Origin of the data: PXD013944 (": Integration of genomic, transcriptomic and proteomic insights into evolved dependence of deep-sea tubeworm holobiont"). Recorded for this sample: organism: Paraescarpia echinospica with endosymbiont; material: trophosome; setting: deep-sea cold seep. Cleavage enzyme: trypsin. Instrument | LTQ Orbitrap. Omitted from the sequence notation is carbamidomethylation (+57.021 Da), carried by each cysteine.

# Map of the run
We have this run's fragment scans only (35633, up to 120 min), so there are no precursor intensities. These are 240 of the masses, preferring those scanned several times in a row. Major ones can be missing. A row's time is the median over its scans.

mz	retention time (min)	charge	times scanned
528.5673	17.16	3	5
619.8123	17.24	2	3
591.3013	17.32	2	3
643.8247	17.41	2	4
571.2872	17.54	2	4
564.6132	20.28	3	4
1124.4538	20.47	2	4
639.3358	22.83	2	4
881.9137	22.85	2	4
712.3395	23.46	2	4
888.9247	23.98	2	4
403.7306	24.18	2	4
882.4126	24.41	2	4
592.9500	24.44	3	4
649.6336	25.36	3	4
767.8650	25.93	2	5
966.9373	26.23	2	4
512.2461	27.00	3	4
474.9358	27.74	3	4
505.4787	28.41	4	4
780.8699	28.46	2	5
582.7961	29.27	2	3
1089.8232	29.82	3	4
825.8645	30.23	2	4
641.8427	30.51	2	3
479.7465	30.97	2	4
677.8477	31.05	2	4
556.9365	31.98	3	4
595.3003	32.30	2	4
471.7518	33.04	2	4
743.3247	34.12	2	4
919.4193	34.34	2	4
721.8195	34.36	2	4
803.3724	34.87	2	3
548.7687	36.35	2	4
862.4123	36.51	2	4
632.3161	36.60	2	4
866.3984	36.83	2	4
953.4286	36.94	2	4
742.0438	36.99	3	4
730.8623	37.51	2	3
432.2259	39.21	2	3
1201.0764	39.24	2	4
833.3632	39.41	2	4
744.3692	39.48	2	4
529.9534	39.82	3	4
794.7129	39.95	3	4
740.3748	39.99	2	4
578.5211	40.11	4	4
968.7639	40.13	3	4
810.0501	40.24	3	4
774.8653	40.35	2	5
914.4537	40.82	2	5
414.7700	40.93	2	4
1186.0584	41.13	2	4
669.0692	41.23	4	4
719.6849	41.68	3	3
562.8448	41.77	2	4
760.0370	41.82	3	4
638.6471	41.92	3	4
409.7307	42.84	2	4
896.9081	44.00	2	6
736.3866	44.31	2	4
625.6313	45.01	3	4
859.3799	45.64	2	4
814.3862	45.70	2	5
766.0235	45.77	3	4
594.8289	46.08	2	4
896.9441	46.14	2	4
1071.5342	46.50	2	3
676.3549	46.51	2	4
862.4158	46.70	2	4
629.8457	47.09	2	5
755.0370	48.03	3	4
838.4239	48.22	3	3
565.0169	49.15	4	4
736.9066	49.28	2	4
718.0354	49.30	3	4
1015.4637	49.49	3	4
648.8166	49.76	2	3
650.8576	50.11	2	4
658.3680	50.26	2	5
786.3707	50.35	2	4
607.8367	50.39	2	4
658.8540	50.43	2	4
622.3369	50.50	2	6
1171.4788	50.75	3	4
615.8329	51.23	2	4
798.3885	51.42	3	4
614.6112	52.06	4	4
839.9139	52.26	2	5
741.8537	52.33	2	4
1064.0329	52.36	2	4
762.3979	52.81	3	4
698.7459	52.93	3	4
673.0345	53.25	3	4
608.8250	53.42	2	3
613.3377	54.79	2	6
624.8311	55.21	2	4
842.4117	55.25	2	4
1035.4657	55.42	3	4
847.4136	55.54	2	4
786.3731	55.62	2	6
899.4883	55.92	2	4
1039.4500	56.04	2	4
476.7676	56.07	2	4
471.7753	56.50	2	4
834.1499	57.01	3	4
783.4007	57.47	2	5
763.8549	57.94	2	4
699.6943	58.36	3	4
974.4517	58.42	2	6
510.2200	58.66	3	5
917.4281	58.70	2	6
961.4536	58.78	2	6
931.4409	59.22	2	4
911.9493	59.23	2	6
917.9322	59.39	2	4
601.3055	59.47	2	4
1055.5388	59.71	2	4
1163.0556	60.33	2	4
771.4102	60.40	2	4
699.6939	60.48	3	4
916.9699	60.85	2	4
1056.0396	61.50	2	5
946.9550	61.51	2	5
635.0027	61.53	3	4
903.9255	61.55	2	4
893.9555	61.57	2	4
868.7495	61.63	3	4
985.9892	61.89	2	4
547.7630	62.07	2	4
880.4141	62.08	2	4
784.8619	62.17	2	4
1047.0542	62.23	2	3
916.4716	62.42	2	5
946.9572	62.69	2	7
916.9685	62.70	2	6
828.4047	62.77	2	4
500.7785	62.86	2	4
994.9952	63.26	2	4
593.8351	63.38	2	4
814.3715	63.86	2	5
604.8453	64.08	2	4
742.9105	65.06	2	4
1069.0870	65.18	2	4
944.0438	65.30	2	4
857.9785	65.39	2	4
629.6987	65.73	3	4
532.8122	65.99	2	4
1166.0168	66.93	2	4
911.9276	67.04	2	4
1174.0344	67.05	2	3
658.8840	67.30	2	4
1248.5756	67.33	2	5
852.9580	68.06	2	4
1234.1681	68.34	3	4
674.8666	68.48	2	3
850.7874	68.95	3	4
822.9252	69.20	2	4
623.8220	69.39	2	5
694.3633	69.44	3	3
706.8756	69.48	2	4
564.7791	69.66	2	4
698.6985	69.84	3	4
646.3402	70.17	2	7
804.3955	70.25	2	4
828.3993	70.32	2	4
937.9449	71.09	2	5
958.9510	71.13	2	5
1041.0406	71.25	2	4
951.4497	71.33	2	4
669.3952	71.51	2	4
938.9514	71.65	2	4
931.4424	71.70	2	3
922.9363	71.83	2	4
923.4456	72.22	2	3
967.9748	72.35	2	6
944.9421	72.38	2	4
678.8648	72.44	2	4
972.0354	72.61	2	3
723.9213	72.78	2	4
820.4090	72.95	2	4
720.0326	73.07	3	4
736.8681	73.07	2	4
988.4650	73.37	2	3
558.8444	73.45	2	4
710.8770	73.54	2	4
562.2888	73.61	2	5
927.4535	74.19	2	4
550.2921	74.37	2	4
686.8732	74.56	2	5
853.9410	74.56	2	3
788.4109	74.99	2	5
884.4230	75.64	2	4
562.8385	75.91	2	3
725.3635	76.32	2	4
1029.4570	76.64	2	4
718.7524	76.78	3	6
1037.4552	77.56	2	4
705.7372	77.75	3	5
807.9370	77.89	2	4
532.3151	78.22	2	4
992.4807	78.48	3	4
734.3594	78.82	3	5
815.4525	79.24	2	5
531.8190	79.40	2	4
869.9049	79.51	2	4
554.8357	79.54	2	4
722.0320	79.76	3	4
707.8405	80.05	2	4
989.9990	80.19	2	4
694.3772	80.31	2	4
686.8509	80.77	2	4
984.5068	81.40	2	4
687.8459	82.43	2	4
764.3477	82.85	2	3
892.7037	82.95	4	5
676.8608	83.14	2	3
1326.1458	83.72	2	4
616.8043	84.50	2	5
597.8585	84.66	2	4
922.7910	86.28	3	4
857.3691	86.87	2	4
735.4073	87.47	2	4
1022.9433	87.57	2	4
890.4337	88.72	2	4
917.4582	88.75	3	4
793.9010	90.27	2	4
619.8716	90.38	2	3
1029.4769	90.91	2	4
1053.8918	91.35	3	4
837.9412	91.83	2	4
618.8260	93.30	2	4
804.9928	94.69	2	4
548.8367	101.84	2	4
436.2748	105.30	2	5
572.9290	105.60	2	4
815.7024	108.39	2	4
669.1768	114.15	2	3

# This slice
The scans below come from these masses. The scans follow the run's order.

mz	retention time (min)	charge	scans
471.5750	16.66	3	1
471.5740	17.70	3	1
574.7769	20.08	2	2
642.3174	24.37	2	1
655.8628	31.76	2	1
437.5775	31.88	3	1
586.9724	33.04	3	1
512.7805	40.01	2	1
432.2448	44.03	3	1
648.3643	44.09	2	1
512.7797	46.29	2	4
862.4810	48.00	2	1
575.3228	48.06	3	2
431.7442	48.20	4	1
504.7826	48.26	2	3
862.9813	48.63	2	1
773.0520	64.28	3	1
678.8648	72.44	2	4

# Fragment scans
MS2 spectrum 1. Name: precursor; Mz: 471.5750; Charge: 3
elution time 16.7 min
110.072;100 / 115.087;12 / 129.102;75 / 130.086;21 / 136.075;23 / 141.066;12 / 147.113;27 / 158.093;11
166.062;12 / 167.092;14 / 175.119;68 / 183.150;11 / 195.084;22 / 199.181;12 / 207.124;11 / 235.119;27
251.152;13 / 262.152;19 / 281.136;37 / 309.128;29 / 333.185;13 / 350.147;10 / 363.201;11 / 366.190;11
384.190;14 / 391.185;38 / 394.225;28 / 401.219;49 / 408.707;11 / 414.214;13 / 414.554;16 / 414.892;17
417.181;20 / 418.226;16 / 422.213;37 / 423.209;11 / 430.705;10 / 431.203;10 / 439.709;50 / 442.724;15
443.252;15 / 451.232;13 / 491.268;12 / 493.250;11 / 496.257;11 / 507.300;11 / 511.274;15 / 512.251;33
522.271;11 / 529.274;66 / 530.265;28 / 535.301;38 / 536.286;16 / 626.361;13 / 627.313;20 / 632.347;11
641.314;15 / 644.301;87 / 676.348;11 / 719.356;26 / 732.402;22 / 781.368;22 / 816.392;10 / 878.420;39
Fragment assignments:
| m/z | ion |
|---|---|
| 110.07 | imm H |
| 158.09 | y1-NH3 |
| 175.12 | y1 |
| 207.12 | internal PH-CO |
| 235.12 | internal PH |
| 251.15 | internal HI |
| 281.14 | a4 |
| 309.13 | b4 |
| 350.15 | internal PHD |
| 384.19 | y3-NH3 |
| 391.19 | y6 2+ |
| 401.22 | y3 |
| 414.55 | y10 3+ |
| 422.21 | b5 |
| 430.71 | y7-H2O 2+ |
| 431.20 | y7-NH3 2+ |
| 439.71 | y7 2+ |
| 442.72 | b9 2+ |
| 496.26 | y8 2+ |
| 512.25 | y4-NH3 |
| 529.27 | y4 |
| 535.30 | b6 |
| 632.35 | b7 |
| 641.31 | y11-NH3 2+ |
| 644.30 | y5 |
| 781.37 | y6 |
| 878.42 | y7 |
Candidates, best first:
1) GGGHILPHDQPER	confident

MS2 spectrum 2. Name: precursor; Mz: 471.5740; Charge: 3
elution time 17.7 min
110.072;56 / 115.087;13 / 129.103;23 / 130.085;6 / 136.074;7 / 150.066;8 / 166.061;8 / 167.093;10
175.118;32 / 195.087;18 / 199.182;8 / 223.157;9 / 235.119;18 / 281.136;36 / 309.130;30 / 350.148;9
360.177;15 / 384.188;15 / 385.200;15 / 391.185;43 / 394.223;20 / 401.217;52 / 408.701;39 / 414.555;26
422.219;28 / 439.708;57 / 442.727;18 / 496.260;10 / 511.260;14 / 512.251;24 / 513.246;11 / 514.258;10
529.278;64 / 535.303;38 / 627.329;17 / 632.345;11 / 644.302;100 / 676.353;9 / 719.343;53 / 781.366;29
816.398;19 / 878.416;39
Same precursor as scan 1. The peaks in common include that scan's y4, y5, y6, y6 2+, y7, y7 2+, y8 2+ and y10 3+.
Fragment assignments:
| m/z | ion |
|---|---|
| 110.07 | imm H |
| 167.09 | internal GH-CO |
| 175.12 | y1 |
| 195.09 | internal GH |
| 235.12 | internal PH |
| 281.14 | a4 |
| 309.13 | b4 |
| 350.15 | internal PHD |
| 384.19 | y3-NH3 |
| 391.19 | y6 2+ |
| 394.22 | a5 |
| 401.22 | y3 |
| 414.56 | y10 3+ |
| 422.22 | b5 |
| 439.71 | y7 2+ |
| 442.73 | b9 2+ |
| 496.26 | y8 2+ |
| 511.26 | y4-H2O |
| 512.25 | y4-NH3 |
| 529.28 | y4 |
| 535.30 | b6 |
| 632.35 | b7 |
| 644.30 | y5 |
| 781.37 | y6 |
| 878.42 | y7 |
Candidates, best first:
1) GGGHILPHDQPER	confident

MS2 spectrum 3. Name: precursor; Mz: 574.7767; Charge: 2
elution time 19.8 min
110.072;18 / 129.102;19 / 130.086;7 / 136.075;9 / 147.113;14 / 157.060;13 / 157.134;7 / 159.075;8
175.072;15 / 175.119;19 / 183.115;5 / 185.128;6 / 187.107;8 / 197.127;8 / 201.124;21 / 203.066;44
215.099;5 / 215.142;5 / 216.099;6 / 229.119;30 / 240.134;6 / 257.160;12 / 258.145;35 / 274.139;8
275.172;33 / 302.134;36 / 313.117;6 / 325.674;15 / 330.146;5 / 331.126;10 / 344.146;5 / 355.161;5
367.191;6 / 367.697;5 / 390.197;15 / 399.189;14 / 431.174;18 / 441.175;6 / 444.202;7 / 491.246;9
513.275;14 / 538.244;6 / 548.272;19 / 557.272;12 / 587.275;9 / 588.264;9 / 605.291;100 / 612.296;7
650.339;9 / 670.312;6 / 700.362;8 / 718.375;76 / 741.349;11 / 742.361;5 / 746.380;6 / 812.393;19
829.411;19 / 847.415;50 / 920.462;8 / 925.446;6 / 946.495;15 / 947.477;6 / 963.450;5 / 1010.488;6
Fragment assignments:
| m/z | ion |
|---|---|
| 129.10 | y1-H2O |
| 130.09 | y1-NH3 |
| 147.11 | y1 |
| 159.08 | internal GT |
| 175.07 | a2 |
| 201.12 | internal VE-CO |
| 203.07 | b2 |
| 216.10 | internal GGT |
| 229.12 | internal VE |
| 257.16 | y2-H2O |
| 258.15 | y2-NH3 |
| 274.14 | a3 |
| 275.17 | y2 |
| 302.13 | b3 |
| 331.13 | internal GGTD |
| 344.15 | internal DVE |
| 390.20 | y3 |
| 431.17 | b4 |
| 491.25 | y4 |
| 548.27 | y5 |
| 587.28 | y6-H2O |
| 588.26 | y6-NH3 |
| 605.29 | y6 |
| 700.36 | y7-H2O |
| 718.38 | y7 |
| 741.35 | b8-H2O |
| 829.41 | y8-H2O |
| 847.42 | y8 |
| 946.50 | y9 |
Candidates, best first:
1) SDVELGGTDQK	confident

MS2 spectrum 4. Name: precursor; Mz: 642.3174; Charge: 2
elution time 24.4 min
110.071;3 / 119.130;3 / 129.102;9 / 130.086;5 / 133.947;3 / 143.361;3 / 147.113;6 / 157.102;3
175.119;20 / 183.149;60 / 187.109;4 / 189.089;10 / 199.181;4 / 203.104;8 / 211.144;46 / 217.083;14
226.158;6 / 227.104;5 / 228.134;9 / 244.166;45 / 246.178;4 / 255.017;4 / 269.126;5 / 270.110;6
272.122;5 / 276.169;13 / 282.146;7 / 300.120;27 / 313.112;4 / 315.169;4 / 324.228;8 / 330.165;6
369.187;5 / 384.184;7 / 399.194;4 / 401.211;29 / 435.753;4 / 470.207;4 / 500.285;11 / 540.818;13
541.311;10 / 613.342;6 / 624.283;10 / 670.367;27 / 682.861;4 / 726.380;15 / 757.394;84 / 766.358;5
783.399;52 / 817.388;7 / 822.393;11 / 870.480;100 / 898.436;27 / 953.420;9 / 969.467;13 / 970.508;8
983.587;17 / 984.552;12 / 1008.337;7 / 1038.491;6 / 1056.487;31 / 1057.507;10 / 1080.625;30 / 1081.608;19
Fragment assignments:
| m/z | ion |
|---|---|
| 175.12 | y1 |
| 228.13 | b3 |
| 270.11 | internal DGP |
| 315.17 | b4 |
| 384.18 | y3-NH3 |
| 401.21 | y3 |
| 500.29 | y4 |
| 726.38 | y6 |
| 766.36 | y7-NH3 |
| 783.40 | y7 |
| 898.44 | y8 |
| 969.47 | y9 |
| 1038.49 | y10-H2O |
| 1056.49 | y10 |
Candidates, best first:
1) GAVSADGPEVPER	confident

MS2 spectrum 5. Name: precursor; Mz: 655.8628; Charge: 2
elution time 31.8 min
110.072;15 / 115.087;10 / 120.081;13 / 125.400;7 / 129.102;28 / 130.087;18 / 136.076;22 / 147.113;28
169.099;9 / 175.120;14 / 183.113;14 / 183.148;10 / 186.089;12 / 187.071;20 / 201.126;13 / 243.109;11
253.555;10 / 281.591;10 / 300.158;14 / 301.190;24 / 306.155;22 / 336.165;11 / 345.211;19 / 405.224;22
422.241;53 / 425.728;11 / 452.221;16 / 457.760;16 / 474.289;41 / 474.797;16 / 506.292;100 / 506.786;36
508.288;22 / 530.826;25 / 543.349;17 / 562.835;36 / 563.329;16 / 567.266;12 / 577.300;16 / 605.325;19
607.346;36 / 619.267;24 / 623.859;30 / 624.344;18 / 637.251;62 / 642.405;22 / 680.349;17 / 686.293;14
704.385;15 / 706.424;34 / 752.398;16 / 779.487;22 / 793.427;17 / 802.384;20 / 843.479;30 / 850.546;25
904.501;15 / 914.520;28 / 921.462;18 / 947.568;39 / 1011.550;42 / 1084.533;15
Fragment assignments:
| m/z | ion |
|---|---|
| 110.07 | imm H |
| 129.10 | y1-H2O |
| 130.09 | y1-NH3 |
| 147.11 | y1 |
| 187.07 | b2 |
| 300.16 | b3 |
| 422.24 | y7 2+ |
| 457.76 | y8 2+ |
| 474.29 | y9-CH4SO 2+ |
| 506.29 | y9 2+ |
| 508.29 | y4 |
| 562.84 | y10 2+ |
| 607.35 | y5 |
| 704.39 | b7 |
| 706.42 | y6 |
| 779.49 | y7-CH4SO |
| 843.48 | y7 |
| 904.50 | b9 |
| 914.52 | y8 |
| 1011.55 | y9 |
Candidates, best first:
1) ADLPAHVVTM[Oxidation]LK	confident

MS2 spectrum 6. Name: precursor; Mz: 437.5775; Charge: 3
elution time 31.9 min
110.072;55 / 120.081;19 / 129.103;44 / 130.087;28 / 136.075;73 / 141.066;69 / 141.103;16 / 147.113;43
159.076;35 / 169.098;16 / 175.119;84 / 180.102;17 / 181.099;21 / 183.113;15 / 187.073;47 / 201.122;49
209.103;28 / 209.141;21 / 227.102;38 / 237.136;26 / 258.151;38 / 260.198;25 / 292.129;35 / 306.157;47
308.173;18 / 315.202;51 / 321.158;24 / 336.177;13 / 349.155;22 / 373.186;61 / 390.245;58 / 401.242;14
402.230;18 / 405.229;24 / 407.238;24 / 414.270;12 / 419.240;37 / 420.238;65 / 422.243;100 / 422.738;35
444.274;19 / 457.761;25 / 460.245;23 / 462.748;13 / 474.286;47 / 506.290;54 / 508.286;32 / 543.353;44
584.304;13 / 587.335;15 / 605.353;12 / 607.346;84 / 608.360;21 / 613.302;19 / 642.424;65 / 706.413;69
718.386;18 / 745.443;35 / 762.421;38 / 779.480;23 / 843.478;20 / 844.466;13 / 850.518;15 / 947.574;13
The same neutral mass as scan 5, at another charge and at about the same time. The peaks in common include that scan's y1, y4, y5, y6, y7, y7 2+, y8 2+ and y9 2+.
Fragment assignments:
| m/z | ion |
|---|---|
| 110.07 | imm H |
| 129.10 | y1-H2O |
| 130.09 | y1-NH3 |
| 147.11 | y1 |
| 159.08 | a2 |
| 187.07 | b2 |
| 260.20 | y2 |
| 306.16 | internal PAH |
| 308.17 | internal AHV |
| 390.25 | y7-CH4SO 2+ |
| 402.23 | b8 2+ |
| 405.23 | internal PAHV |
| 407.24 | y3 |
| 419.24 | internal LPAH |
| 422.24 | y7 2+ |
| 457.76 | y8 2+ |
| 474.29 | y9-CH4SO 2+ |
| 506.29 | y9 2+ |
| 508.29 | y4 |
| 543.35 | y5-CH4SO |
| 607.35 | y5 |
| 642.42 | y6-CH4SO |
| 706.41 | y6 |
| 779.48 | y7-CH4SO |
| 843.48 | y7 |
| 850.52 | y8-CH4SO |
| 947.57 | y9-CH4SO |
Candidates, best first:
1) ADLPAHVVTM[Oxidation]LK	confident

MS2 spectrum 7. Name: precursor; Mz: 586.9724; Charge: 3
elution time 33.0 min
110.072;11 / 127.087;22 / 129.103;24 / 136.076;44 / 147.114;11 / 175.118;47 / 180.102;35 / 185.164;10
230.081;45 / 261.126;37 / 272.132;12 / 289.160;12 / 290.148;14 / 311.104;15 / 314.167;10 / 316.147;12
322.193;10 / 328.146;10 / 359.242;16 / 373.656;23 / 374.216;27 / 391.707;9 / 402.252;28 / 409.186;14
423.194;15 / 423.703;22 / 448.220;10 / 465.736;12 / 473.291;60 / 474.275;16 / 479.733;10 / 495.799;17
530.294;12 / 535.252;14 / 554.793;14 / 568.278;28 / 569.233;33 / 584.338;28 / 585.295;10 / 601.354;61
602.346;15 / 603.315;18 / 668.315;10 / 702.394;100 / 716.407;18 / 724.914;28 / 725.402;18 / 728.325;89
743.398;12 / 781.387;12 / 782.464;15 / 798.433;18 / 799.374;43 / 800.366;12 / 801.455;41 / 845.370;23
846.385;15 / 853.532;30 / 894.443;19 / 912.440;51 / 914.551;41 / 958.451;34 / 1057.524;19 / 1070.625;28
Fragment assignments:
| m/z | ion |
|---|---|
| 110.07 | imm H |
| 136.08 | imm Y |
| 175.12 | y1 |
| 272.13 | y2-NH3 |
| 289.16 | y2 |
| 311.10 | b2 |
| 373.66 | b7 2+ |
| 402.25 | y3 |
| 423.19 | b8 2+ |
| 473.29 | y4 |
| 479.73 | b9 2+ |
| 601.35 | y5 |
| 702.39 | y6 |
| 716.41 | y14-NH3 2+ |
| 724.91 | y14 2+ |
| 798.43 | y15 2+ |
| 801.46 | y7 |
| 845.37 | b8 |
| 914.55 | y8 |
| 958.45 | b9 |
| 1057.52 | b10 |
| 1070.63 | y10 |
Candidates, best first:
1) YM[Oxidation]SGPHGVLVTQAINR	confident

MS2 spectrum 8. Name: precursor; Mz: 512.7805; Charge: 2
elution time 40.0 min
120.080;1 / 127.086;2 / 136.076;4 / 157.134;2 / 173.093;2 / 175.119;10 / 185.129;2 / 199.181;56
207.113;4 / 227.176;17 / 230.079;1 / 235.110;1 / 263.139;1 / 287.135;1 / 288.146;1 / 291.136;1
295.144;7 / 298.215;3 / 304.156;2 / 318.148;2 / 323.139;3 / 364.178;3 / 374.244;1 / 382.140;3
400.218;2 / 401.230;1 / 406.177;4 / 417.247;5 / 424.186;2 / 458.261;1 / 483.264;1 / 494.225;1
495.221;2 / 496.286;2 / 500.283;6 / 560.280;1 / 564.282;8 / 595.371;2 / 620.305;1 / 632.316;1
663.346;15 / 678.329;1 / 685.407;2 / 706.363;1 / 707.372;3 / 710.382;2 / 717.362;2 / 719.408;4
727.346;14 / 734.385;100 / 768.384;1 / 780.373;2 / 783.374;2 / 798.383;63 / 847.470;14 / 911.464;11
Fragment assignments:
| m/z | ion |
|---|---|
| 136.08 | imm Y |
| 157.13 | internal IA-CO |
| 175.12 | y1 |
| 185.13 | internal IA |
| 199.18 | a2 |
| 207.11 | internal AY-CO |
| 227.18 | b2 |
| 235.11 | internal AY |
| 287.14 | y2-NH3 |
| 298.22 | b3 |
| 364.18 | y5 2+ |
| 400.22 | y3-NH3 |
| 417.25 | y3 |
| 500.28 | y4-CH4SO |
| 564.28 | y4 |
| 663.35 | y5-CH4SO |
| 727.35 | y5 |
| 734.39 | y6-CH4SO |
| 780.37 | y6-H2O |
| 798.38 | y6 |
| 847.47 | y7-CH4SO |
| 911.46 | y7 |
Candidates, best first:
1) IIAYM[Oxidation]IER	confident

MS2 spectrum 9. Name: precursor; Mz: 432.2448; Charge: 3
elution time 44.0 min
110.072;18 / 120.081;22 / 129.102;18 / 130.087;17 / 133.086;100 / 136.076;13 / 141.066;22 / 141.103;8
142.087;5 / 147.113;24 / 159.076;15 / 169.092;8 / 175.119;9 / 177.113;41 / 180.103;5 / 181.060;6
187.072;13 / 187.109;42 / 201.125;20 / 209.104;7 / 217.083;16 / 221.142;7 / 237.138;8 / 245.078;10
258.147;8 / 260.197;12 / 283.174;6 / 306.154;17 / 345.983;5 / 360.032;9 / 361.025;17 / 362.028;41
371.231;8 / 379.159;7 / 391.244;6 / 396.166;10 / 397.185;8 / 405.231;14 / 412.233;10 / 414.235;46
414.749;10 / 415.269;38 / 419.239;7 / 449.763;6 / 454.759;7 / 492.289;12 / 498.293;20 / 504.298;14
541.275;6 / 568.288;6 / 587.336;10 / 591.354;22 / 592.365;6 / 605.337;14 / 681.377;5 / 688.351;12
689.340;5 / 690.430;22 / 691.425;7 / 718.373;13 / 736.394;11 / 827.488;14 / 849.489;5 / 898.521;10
Compared with scan 6, this peptide measures about 16.00 Da lighter. Shared peaks include scan 6's b2, y1 and y2. Moved by the same mass: that scan's y3 to 391.24, y4 to 492.29, y5 to 591.35, y6 to 690.43, y7 to 827.49.
Fragment assignments:
| m/z | ion |
|---|---|
| 110.07 | imm H |
| 129.10 | y1-H2O |
| 130.09 | y1-NH3 |
| 147.11 | y1 |
| 159.08 | a2 |
| 187.07 | b2 |
| 260.20 | y2 |
| 391.24 | y3 |
| 405.23 | y7-H2O 2+ |
| 419.24 | internal LPAH |
| 449.76 | y8 2+ |
| 492.29 | y4 |
| 498.29 | y9 2+ |
| 504.30 | internal PAHVV |
| 591.35 | y5 |
| 690.43 | y6 |
| 827.49 | y7 |
| 898.52 | y8 |
Candidates, best first:
1) ADLPAHVVTMLK	confident

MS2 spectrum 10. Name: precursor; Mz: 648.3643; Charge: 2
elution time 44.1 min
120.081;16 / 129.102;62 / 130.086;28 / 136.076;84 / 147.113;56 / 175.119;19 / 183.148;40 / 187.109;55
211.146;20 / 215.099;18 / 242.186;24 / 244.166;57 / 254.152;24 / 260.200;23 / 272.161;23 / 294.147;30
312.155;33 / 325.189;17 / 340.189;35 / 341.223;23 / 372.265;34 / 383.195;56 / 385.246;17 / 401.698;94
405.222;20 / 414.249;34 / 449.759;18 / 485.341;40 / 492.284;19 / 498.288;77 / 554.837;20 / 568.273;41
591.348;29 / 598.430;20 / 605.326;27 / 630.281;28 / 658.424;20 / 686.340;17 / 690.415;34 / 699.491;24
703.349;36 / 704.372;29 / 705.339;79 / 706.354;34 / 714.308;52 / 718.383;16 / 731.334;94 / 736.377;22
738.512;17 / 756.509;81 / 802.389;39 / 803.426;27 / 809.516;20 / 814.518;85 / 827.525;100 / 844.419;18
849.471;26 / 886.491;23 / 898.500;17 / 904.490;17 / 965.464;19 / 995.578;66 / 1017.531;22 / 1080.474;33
Fragment assignments:
| m/z | ion |
|---|---|
| 129.10 | y1-H2O |
| 130.09 | y1-NH3 |
| 147.11 | y1 |
| 242.19 | y2-H2O |
| 260.20 | y2 |
| 272.16 | a3 |
| 294.15 | b6-H2O 2+ |
| 405.22 | internal PAHV |
| 414.25 | y7 2+ |
| 449.76 | y8 2+ |
| 492.28 | y4 |
| 498.29 | y9 2+ |
| 554.84 | y10 2+ |
| 591.35 | y5 |
| 690.42 | y6 |
| 704.37 | b7 |
| 803.43 | b8 |
| 886.49 | b9-H2O |
| 898.50 | y8 |
| 904.49 | b9 |
| 995.58 | y9 |
| 1017.53 | b10-H2O |
Candidates, best first:
1) ADLPAHVVTMLK via the M+1 peak	confident

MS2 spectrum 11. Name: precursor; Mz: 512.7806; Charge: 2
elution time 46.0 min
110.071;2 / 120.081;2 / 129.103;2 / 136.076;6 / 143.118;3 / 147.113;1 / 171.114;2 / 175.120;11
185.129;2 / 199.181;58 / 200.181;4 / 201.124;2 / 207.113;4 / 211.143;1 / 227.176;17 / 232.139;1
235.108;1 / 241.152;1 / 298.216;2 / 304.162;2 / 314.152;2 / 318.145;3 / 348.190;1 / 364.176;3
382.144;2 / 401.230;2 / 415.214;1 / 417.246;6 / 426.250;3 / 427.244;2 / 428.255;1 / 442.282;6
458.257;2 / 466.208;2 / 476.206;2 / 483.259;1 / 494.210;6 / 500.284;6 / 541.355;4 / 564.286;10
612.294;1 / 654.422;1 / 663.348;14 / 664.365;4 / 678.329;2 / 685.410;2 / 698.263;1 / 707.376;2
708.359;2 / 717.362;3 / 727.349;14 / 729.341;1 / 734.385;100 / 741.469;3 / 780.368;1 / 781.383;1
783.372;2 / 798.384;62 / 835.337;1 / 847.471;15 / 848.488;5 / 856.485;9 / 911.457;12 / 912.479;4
The same precursor as scan 8, but 6 min later. Shared peaks include scan 8's b3, y1, y3, y4, y5, y5 2+, y6 and y7.
Fragment assignments:
| m/z | ion |
|---|---|
| 136.08 | imm Y |
| 175.12 | y1 |
| 185.13 | internal IA |
| 199.18 | a2 |
| 207.11 | internal AY-CO |
| 227.18 | b2 |
| 235.11 | internal AY |
| 298.22 | b3 |
| 304.16 | y2 |
| 348.19 | internal IAY |
| 364.18 | y5 2+ |
| 382.14 | internal AYM[Oxidation] |
| 417.25 | y3 |
| 500.28 | y4-CH4SO |
| 564.29 | y4 |
| 663.35 | y5-CH4SO |
| 727.35 | y5 |
| 734.39 | y6-CH4SO |
| 780.37 | y6-H2O |
| 798.38 | y6 |
| 847.47 | y7-CH4SO |
| 911.46 | y7 |
Candidates, best first:
1) IIAYM[Oxidation]IER	confident

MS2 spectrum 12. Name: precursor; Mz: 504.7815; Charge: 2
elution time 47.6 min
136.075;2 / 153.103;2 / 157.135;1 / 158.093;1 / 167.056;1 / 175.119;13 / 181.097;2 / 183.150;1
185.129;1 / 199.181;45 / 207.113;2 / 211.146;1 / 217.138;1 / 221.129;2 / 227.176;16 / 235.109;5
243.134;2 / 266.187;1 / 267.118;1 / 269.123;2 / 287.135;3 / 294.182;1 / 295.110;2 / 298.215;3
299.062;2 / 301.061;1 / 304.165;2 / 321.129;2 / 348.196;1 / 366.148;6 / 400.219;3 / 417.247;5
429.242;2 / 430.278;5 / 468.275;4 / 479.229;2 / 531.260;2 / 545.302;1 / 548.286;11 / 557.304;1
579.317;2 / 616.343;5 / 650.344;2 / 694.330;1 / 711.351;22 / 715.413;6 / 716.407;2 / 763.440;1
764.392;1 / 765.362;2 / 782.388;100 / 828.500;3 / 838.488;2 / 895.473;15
Compared with scan 8, the neutral mass is about 16.00 Da lighter. The peaks in common include that scan's b2, b3, y1 and y3. Moved by the same mass: that scan's y4 to 548.29, y5 to 711.35, y6 to 782.39, y7 to 895.47.
Fragment assignments:
| m/z | ion |
|---|---|
| 136.08 | imm Y |
| 157.14 | internal IA-CO |
| 158.09 | y1-NH3 |
| 175.12 | y1 |
| 185.13 | internal IA |
| 199.18 | a2 |
| 207.11 | internal AY-CO |
| 227.18 | b2 |
| 235.11 | internal AY |
| 243.13 | internal IE |
| 267.12 | internal YM-CO |
| 287.14 | y2-NH3 |
| 295.11 | internal YM |
| 298.22 | b3 |
| 304.17 | y2 |
| 366.15 | internal AYM |
| 400.22 | y3-NH3 |
| 417.25 | y3 |
| 531.26 | y4-NH3 |
| 548.29 | y4 |
| 694.33 | y5-NH3 |
| 711.35 | y5 |
| 765.36 | y6-NH3 |
| 782.39 | y6 |
| 895.47 | y7 |
Candidates, best first:
1) IIAYMIER	confident

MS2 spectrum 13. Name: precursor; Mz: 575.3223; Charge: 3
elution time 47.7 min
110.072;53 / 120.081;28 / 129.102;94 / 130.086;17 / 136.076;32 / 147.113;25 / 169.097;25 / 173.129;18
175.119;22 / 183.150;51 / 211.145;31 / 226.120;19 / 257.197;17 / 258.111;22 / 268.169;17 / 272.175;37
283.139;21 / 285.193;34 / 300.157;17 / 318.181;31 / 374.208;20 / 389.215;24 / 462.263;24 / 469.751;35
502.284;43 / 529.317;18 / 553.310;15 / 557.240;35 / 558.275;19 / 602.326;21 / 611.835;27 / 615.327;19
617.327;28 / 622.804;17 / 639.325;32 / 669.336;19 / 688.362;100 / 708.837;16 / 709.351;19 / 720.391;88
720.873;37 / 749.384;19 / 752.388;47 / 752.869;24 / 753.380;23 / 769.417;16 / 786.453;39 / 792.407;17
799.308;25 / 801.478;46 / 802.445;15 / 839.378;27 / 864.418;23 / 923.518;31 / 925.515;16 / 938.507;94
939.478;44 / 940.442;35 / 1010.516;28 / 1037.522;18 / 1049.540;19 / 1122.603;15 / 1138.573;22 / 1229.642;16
Fragment assignments:
| m/z | ion |
|---|---|
| 110.07 | imm H |
| 129.10 | y1-H2O |
| 130.09 | y1-NH3 |
| 136.08 | imm Y |
| 147.11 | y1 |
| 169.10 | b2-NH3 |
| 183.15 | internal PL-CO |
| 211.15 | internal PL |
| 257.20 | a3 |
| 268.17 | b3-NH3 |
| 285.19 | b3 |
| 300.16 | y6-H2O 2+ |
| 318.18 | y3 |
| 374.21 | internal PLY |
| 389.22 | y4 |
| 462.26 | b8 2+ |
| 469.75 | y9 2+ |
| 611.84 | b11 2+ |
| 615.33 | y11 2+ |
| 617.33 | y6 |
| 639.33 | internal PLYQH |
| 688.36 | y7 |
| 720.39 | y13 2+ |
| 769.42 | b7-NH3 |
| 786.45 | b7 |
| 923.52 | b8 |
| 938.51 | y9 |
| 1049.54 | y10-NH3 |
| 1229.64 | y11 |
Candidates, best first:
1) KGVPLYQHIADLAGNK	confident

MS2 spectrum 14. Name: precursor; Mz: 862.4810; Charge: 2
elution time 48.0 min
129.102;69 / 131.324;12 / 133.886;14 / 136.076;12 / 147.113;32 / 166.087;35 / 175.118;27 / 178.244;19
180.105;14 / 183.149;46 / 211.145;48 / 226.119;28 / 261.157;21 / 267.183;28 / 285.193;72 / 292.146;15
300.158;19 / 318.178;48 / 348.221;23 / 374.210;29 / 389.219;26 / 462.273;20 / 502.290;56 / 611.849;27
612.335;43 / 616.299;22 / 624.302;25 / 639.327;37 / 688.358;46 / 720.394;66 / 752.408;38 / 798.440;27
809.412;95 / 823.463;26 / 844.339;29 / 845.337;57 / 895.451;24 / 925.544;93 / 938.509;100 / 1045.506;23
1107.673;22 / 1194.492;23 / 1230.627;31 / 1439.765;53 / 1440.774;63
The same neutral mass as scan 13, in a different charge state and at about the same time. The peaks in common include that scan's b3, y1, y3, y4, y7, y9 and y13 2+.
Fragment assignments:
| m/z | ion |
|---|---|
| 129.10 | y1-H2O |
| 136.08 | imm Y |
| 147.11 | y1 |
| 261.16 | y2 |
| 267.18 | b3-H2O |
| 285.19 | b3 |
| 300.16 | internal IAD |
| 318.18 | y3 |
| 374.21 | internal PLY |
| 389.22 | y4 |
| 639.33 | internal PLYQH |
| 688.36 | y7 |
| 720.39 | y13 2+ |
| 752.41 | internal PLYQHI |
| 798.44 | y15 2+ |
| 938.51 | y9 |
| 1439.77 | y13 |
| 1440.77 | y13 M+1 |
Candidates, best first:
1) KGVPLYQHIADLAGNK	confident

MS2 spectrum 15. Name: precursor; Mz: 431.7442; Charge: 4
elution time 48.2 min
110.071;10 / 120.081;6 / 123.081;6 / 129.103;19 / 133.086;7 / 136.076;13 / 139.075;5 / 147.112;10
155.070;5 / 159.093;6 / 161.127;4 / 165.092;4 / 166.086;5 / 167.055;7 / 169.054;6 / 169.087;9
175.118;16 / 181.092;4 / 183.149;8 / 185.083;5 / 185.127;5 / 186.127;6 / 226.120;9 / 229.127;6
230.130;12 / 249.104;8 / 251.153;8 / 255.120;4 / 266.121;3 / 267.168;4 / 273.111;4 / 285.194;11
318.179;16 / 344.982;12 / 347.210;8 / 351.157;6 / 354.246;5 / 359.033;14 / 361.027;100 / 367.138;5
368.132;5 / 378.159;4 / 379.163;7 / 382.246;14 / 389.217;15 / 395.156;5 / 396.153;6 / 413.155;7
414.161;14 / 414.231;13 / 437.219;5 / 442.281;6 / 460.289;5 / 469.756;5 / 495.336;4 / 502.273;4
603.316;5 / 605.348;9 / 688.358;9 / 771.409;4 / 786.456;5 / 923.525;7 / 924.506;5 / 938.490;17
The same neutral mass as scan 14, at another charge and at about the same time. The peaks in common include that scan's b3, y1, y3, y4, y7 and y9.
Fragment assignments:
| m/z | ion |
|---|---|
| 110.07 | imm H |
| 129.10 | y1-H2O |
| 136.08 | imm Y |
| 147.11 | y1 |
| 186.13 | b2 |
| 285.19 | b3 |
| 318.18 | y3 |
| 382.25 | b4 |
| 389.22 | y4 |
| 437.22 | internal HIAD |
| 469.76 | y9 2+ |
| 495.34 | b5 |
| 502.27 | internal PLYQ |
| 603.32 | b11-NH3 2+ |
| 688.36 | y7 |
| 786.46 | b7 |
| 923.53 | b8 |
| 938.49 | y9 |
Candidates, best first:
1) KGVPLYQHIADLAGNK	confident

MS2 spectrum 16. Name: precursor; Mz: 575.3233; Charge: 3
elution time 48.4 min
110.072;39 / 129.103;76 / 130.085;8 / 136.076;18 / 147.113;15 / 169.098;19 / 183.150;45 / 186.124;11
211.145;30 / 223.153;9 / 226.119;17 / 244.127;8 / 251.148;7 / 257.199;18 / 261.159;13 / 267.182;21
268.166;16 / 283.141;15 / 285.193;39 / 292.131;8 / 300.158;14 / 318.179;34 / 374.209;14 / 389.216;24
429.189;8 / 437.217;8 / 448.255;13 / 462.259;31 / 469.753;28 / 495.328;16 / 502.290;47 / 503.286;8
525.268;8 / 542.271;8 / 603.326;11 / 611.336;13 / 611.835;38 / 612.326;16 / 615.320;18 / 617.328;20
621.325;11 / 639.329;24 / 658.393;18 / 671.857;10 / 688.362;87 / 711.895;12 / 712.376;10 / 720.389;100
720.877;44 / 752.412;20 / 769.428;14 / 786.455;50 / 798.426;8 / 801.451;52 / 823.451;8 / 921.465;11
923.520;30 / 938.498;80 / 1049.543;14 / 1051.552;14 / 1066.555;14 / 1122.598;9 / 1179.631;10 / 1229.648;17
The same neutral mass as scan 15, in a different charge state and at about the same time. Shared peaks include that scan's b7, b8, y1, y3, y4, y7, y9 and y9 2+.
Fragment assignments:
| m/z | ion |
|---|---|
| 110.07 | imm H |
| 129.10 | y1-H2O |
| 130.09 | y1-NH3 |
| 136.08 | imm Y |
| 147.11 | y1 |
| 169.10 | b2-NH3 |
| 183.15 | internal PL-CO |
| 186.12 | b2 |
| 211.15 | internal PL |
| 244.13 | y2-NH3 |
| 257.20 | a3 |
| 261.16 | y2 |
| 267.18 | b3-H2O |
| 268.17 | b3-NH3 |
| 285.19 | b3 |
| 292.13 | internal YQ |
| 300.16 | y6-H2O 2+ |
| 318.18 | y3 |
| 374.21 | internal PLY |
| 389.22 | y4 |
| 429.19 | internal YQH |
| 437.22 | internal HIAD |
| 462.26 | b8 2+ |
| 469.75 | y9 2+ |
| 495.33 | b5 |
| 502.29 | y5 |
| 525.27 | y10-NH3 2+ |
| 542.27 | internal LYQH |
| 603.33 | b11-NH3 2+ |
| 611.84 | b11 2+ |
| 615.32 | y11 2+ |
| 617.33 | y6 |
| 639.33 | internal PLYQH |
| 658.39 | b6 |
| 671.86 | y12 2+ |
| 688.36 | y7 |
| 720.39 | y13 2+ |
| 752.41 | internal PLYQHI |
| 769.43 | b7-NH3 |
| 786.46 | b7 |
| 798.43 | y15 2+ |
| 801.45 | y8 |
| 921.47 | y9-NH3 |
| 923.52 | b8 |
| 938.50 | y9 |
| 1049.54 | y10-NH3 |
| 1066.56 | y10 |
| 1229.65 | y11 |
Candidates, best first:
1) KGVPLYQHIADLAGNK	confident

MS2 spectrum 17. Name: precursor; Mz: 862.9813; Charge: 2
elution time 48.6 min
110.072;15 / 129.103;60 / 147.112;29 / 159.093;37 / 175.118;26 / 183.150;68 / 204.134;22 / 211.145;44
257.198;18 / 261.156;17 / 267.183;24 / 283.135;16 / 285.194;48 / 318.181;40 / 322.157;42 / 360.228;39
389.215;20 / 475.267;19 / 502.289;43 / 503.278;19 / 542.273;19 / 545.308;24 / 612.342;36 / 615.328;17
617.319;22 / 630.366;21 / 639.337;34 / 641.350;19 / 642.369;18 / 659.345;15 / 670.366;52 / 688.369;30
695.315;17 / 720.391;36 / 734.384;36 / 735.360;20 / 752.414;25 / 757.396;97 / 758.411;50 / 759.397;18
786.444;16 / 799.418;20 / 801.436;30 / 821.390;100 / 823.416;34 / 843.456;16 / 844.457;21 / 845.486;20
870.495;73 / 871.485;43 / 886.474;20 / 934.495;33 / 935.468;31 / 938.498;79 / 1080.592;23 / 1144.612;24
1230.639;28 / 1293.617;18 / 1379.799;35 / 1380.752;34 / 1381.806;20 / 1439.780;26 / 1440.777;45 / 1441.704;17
Fragment assignments:
| m/z | ion |
|---|---|
| 110.07 | imm H |
| 129.10 | y1-H2O |
| 147.11 | y1 |
| 257.20 | a3 |
| 261.16 | y2 |
| 267.18 | b3-H2O |
| 285.19 | b3 |
| 318.18 | y3 |
| 389.22 | y4 |
| 502.29 | y5 |
| 542.27 | internal LYQH |
| 545.31 | b10-H2O 2+ |
| 615.33 | y11 2+ |
| 617.32 | y6 |
| 688.37 | y7 |
| 720.39 | y13 2+ |
| 752.41 | internal PLYQHI |
| 786.44 | b7 |
| 801.44 | y8 |
| 938.50 | y9 |
| 1439.78 | y13 |
| 1440.78 | y13 M+1 |
Candidates, best first:
1) KGVPLYQHIADLAGNK via the M+1 peak	confident

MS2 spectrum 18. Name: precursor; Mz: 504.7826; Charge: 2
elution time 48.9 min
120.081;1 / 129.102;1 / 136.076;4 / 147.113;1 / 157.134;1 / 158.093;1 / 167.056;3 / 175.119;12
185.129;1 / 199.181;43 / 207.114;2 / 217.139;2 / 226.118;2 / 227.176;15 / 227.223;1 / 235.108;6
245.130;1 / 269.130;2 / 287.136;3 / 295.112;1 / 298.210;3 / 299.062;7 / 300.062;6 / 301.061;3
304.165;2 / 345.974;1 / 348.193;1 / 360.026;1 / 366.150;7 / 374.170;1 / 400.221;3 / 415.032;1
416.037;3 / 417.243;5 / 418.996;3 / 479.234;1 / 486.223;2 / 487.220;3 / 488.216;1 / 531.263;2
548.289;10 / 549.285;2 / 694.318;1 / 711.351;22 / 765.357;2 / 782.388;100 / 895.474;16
The same precursor as scan 12. Recurring here: scan 12's b3, y1, y2, y3, y4, y5, y6 and y7.
Fragment assignments:
| m/z | ion |
|---|---|
| 136.08 | imm Y |
| 157.13 | internal IA-CO |
| 158.09 | y1-NH3 |
| 175.12 | y1 |
| 185.13 | internal IA |
| 199.18 | a2 |
| 207.11 | internal AY-CO |
| 217.14 | internal MI-CO |
| 227.18 | b2 |
| 235.11 | internal AY |
| 245.13 | internal MI |
| 287.14 | y2-NH3 |
| 295.11 | internal YM |
| 298.21 | b3 |
| 304.17 | y2 |
| 348.19 | internal IAY |
| 366.15 | internal AYM |
| 400.22 | y3-NH3 |
| 417.24 | y3 |
| 479.23 | internal IAYM |
| 531.26 | y4-NH3 |
| 548.29 | y4 |
| 694.32 | y5-NH3 |
| 711.35 | y5 |
| 765.36 | y6-NH3 |
| 782.39 | y6 |
| 895.47 | y7 |
Candidates, best first:
1) IIAYMIER	confident

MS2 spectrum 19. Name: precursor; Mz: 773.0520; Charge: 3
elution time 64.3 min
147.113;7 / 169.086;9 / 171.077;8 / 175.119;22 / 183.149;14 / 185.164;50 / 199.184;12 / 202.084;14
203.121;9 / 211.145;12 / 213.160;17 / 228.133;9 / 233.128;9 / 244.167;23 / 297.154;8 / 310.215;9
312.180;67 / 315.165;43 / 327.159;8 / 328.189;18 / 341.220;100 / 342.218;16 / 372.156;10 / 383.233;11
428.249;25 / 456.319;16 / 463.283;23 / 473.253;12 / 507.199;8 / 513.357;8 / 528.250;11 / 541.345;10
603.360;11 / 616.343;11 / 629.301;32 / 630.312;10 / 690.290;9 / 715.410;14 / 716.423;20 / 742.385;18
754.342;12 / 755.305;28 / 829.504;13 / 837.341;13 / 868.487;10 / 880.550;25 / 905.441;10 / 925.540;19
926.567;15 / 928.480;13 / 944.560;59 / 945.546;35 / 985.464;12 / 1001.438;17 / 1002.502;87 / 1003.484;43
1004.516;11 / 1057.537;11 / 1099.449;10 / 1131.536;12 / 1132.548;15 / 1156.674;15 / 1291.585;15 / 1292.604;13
Fragment assignments:
| m/z | ion |
|---|---|
| 175.12 | y1 |
| 297.15 | b3-H2O |
| 312.18 | y2 |
| 315.17 | b3 |
| 341.22 | internal NLL |
| 428.25 | b4 |
| 528.25 | y4 |
| 541.35 | b5 |
| 629.30 | y5 |
| 742.39 | y6 |
| 905.44 | y7 |
| 985.46 | y8-NH3 |
| 1002.50 | y8 |
| 1131.54 | y9 |
| 1132.55 | y9 M+1 |
| 1291.59 | y10 |
Candidates, best first:
1) ISNLLINGAECEPYLTTDHR via the M+1 peak	fairly confident

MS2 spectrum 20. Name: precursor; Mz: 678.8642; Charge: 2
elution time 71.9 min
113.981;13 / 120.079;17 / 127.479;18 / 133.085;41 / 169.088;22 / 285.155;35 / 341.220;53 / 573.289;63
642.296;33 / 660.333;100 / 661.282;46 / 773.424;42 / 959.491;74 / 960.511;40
Fragment assignments:
| m/z | ion |
|---|---|
| 285.16 | b4 |
| 341.22 | internal GLGL |
| 573.29 | y5 |
| 660.33 | y6 |
| 959.49 | y8 |
Candidates, best first:
1) GGLGLWLSPEEAK	fairly confident

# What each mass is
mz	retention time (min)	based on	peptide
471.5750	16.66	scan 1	GGGHILPHDQPER
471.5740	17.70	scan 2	GGGHILPHDQPER
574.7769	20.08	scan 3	SDVELGGTDQK
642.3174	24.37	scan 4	GAVSADGPEVPER
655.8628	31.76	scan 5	ADLPAHVVTM[Oxidation]LK
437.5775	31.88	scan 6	ADLPAHVVTM[Oxidation]LK
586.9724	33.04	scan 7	YM[Oxidation]SGPHGVLVTQAINR
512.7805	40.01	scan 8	IIAYM[Oxidation]IER
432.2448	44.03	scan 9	ADLPAHVVTMLK
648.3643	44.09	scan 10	ADLPAHVVTMLK via the M+1 peak
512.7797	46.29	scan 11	IIAYM[Oxidation]IER
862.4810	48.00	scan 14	KGVPLYQHIADLAGNK
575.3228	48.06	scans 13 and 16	KGVPLYQHIADLAGNK
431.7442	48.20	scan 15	KGVPLYQHIADLAGNK
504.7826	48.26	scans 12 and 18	IIAYMIER
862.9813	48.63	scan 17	KGVPLYQHIADLAGNK via the M+1 peak
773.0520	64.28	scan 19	ISNLLINGAECEPYLTTDHR via the M+1 peak
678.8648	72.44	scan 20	GGLGLWLSPEEAK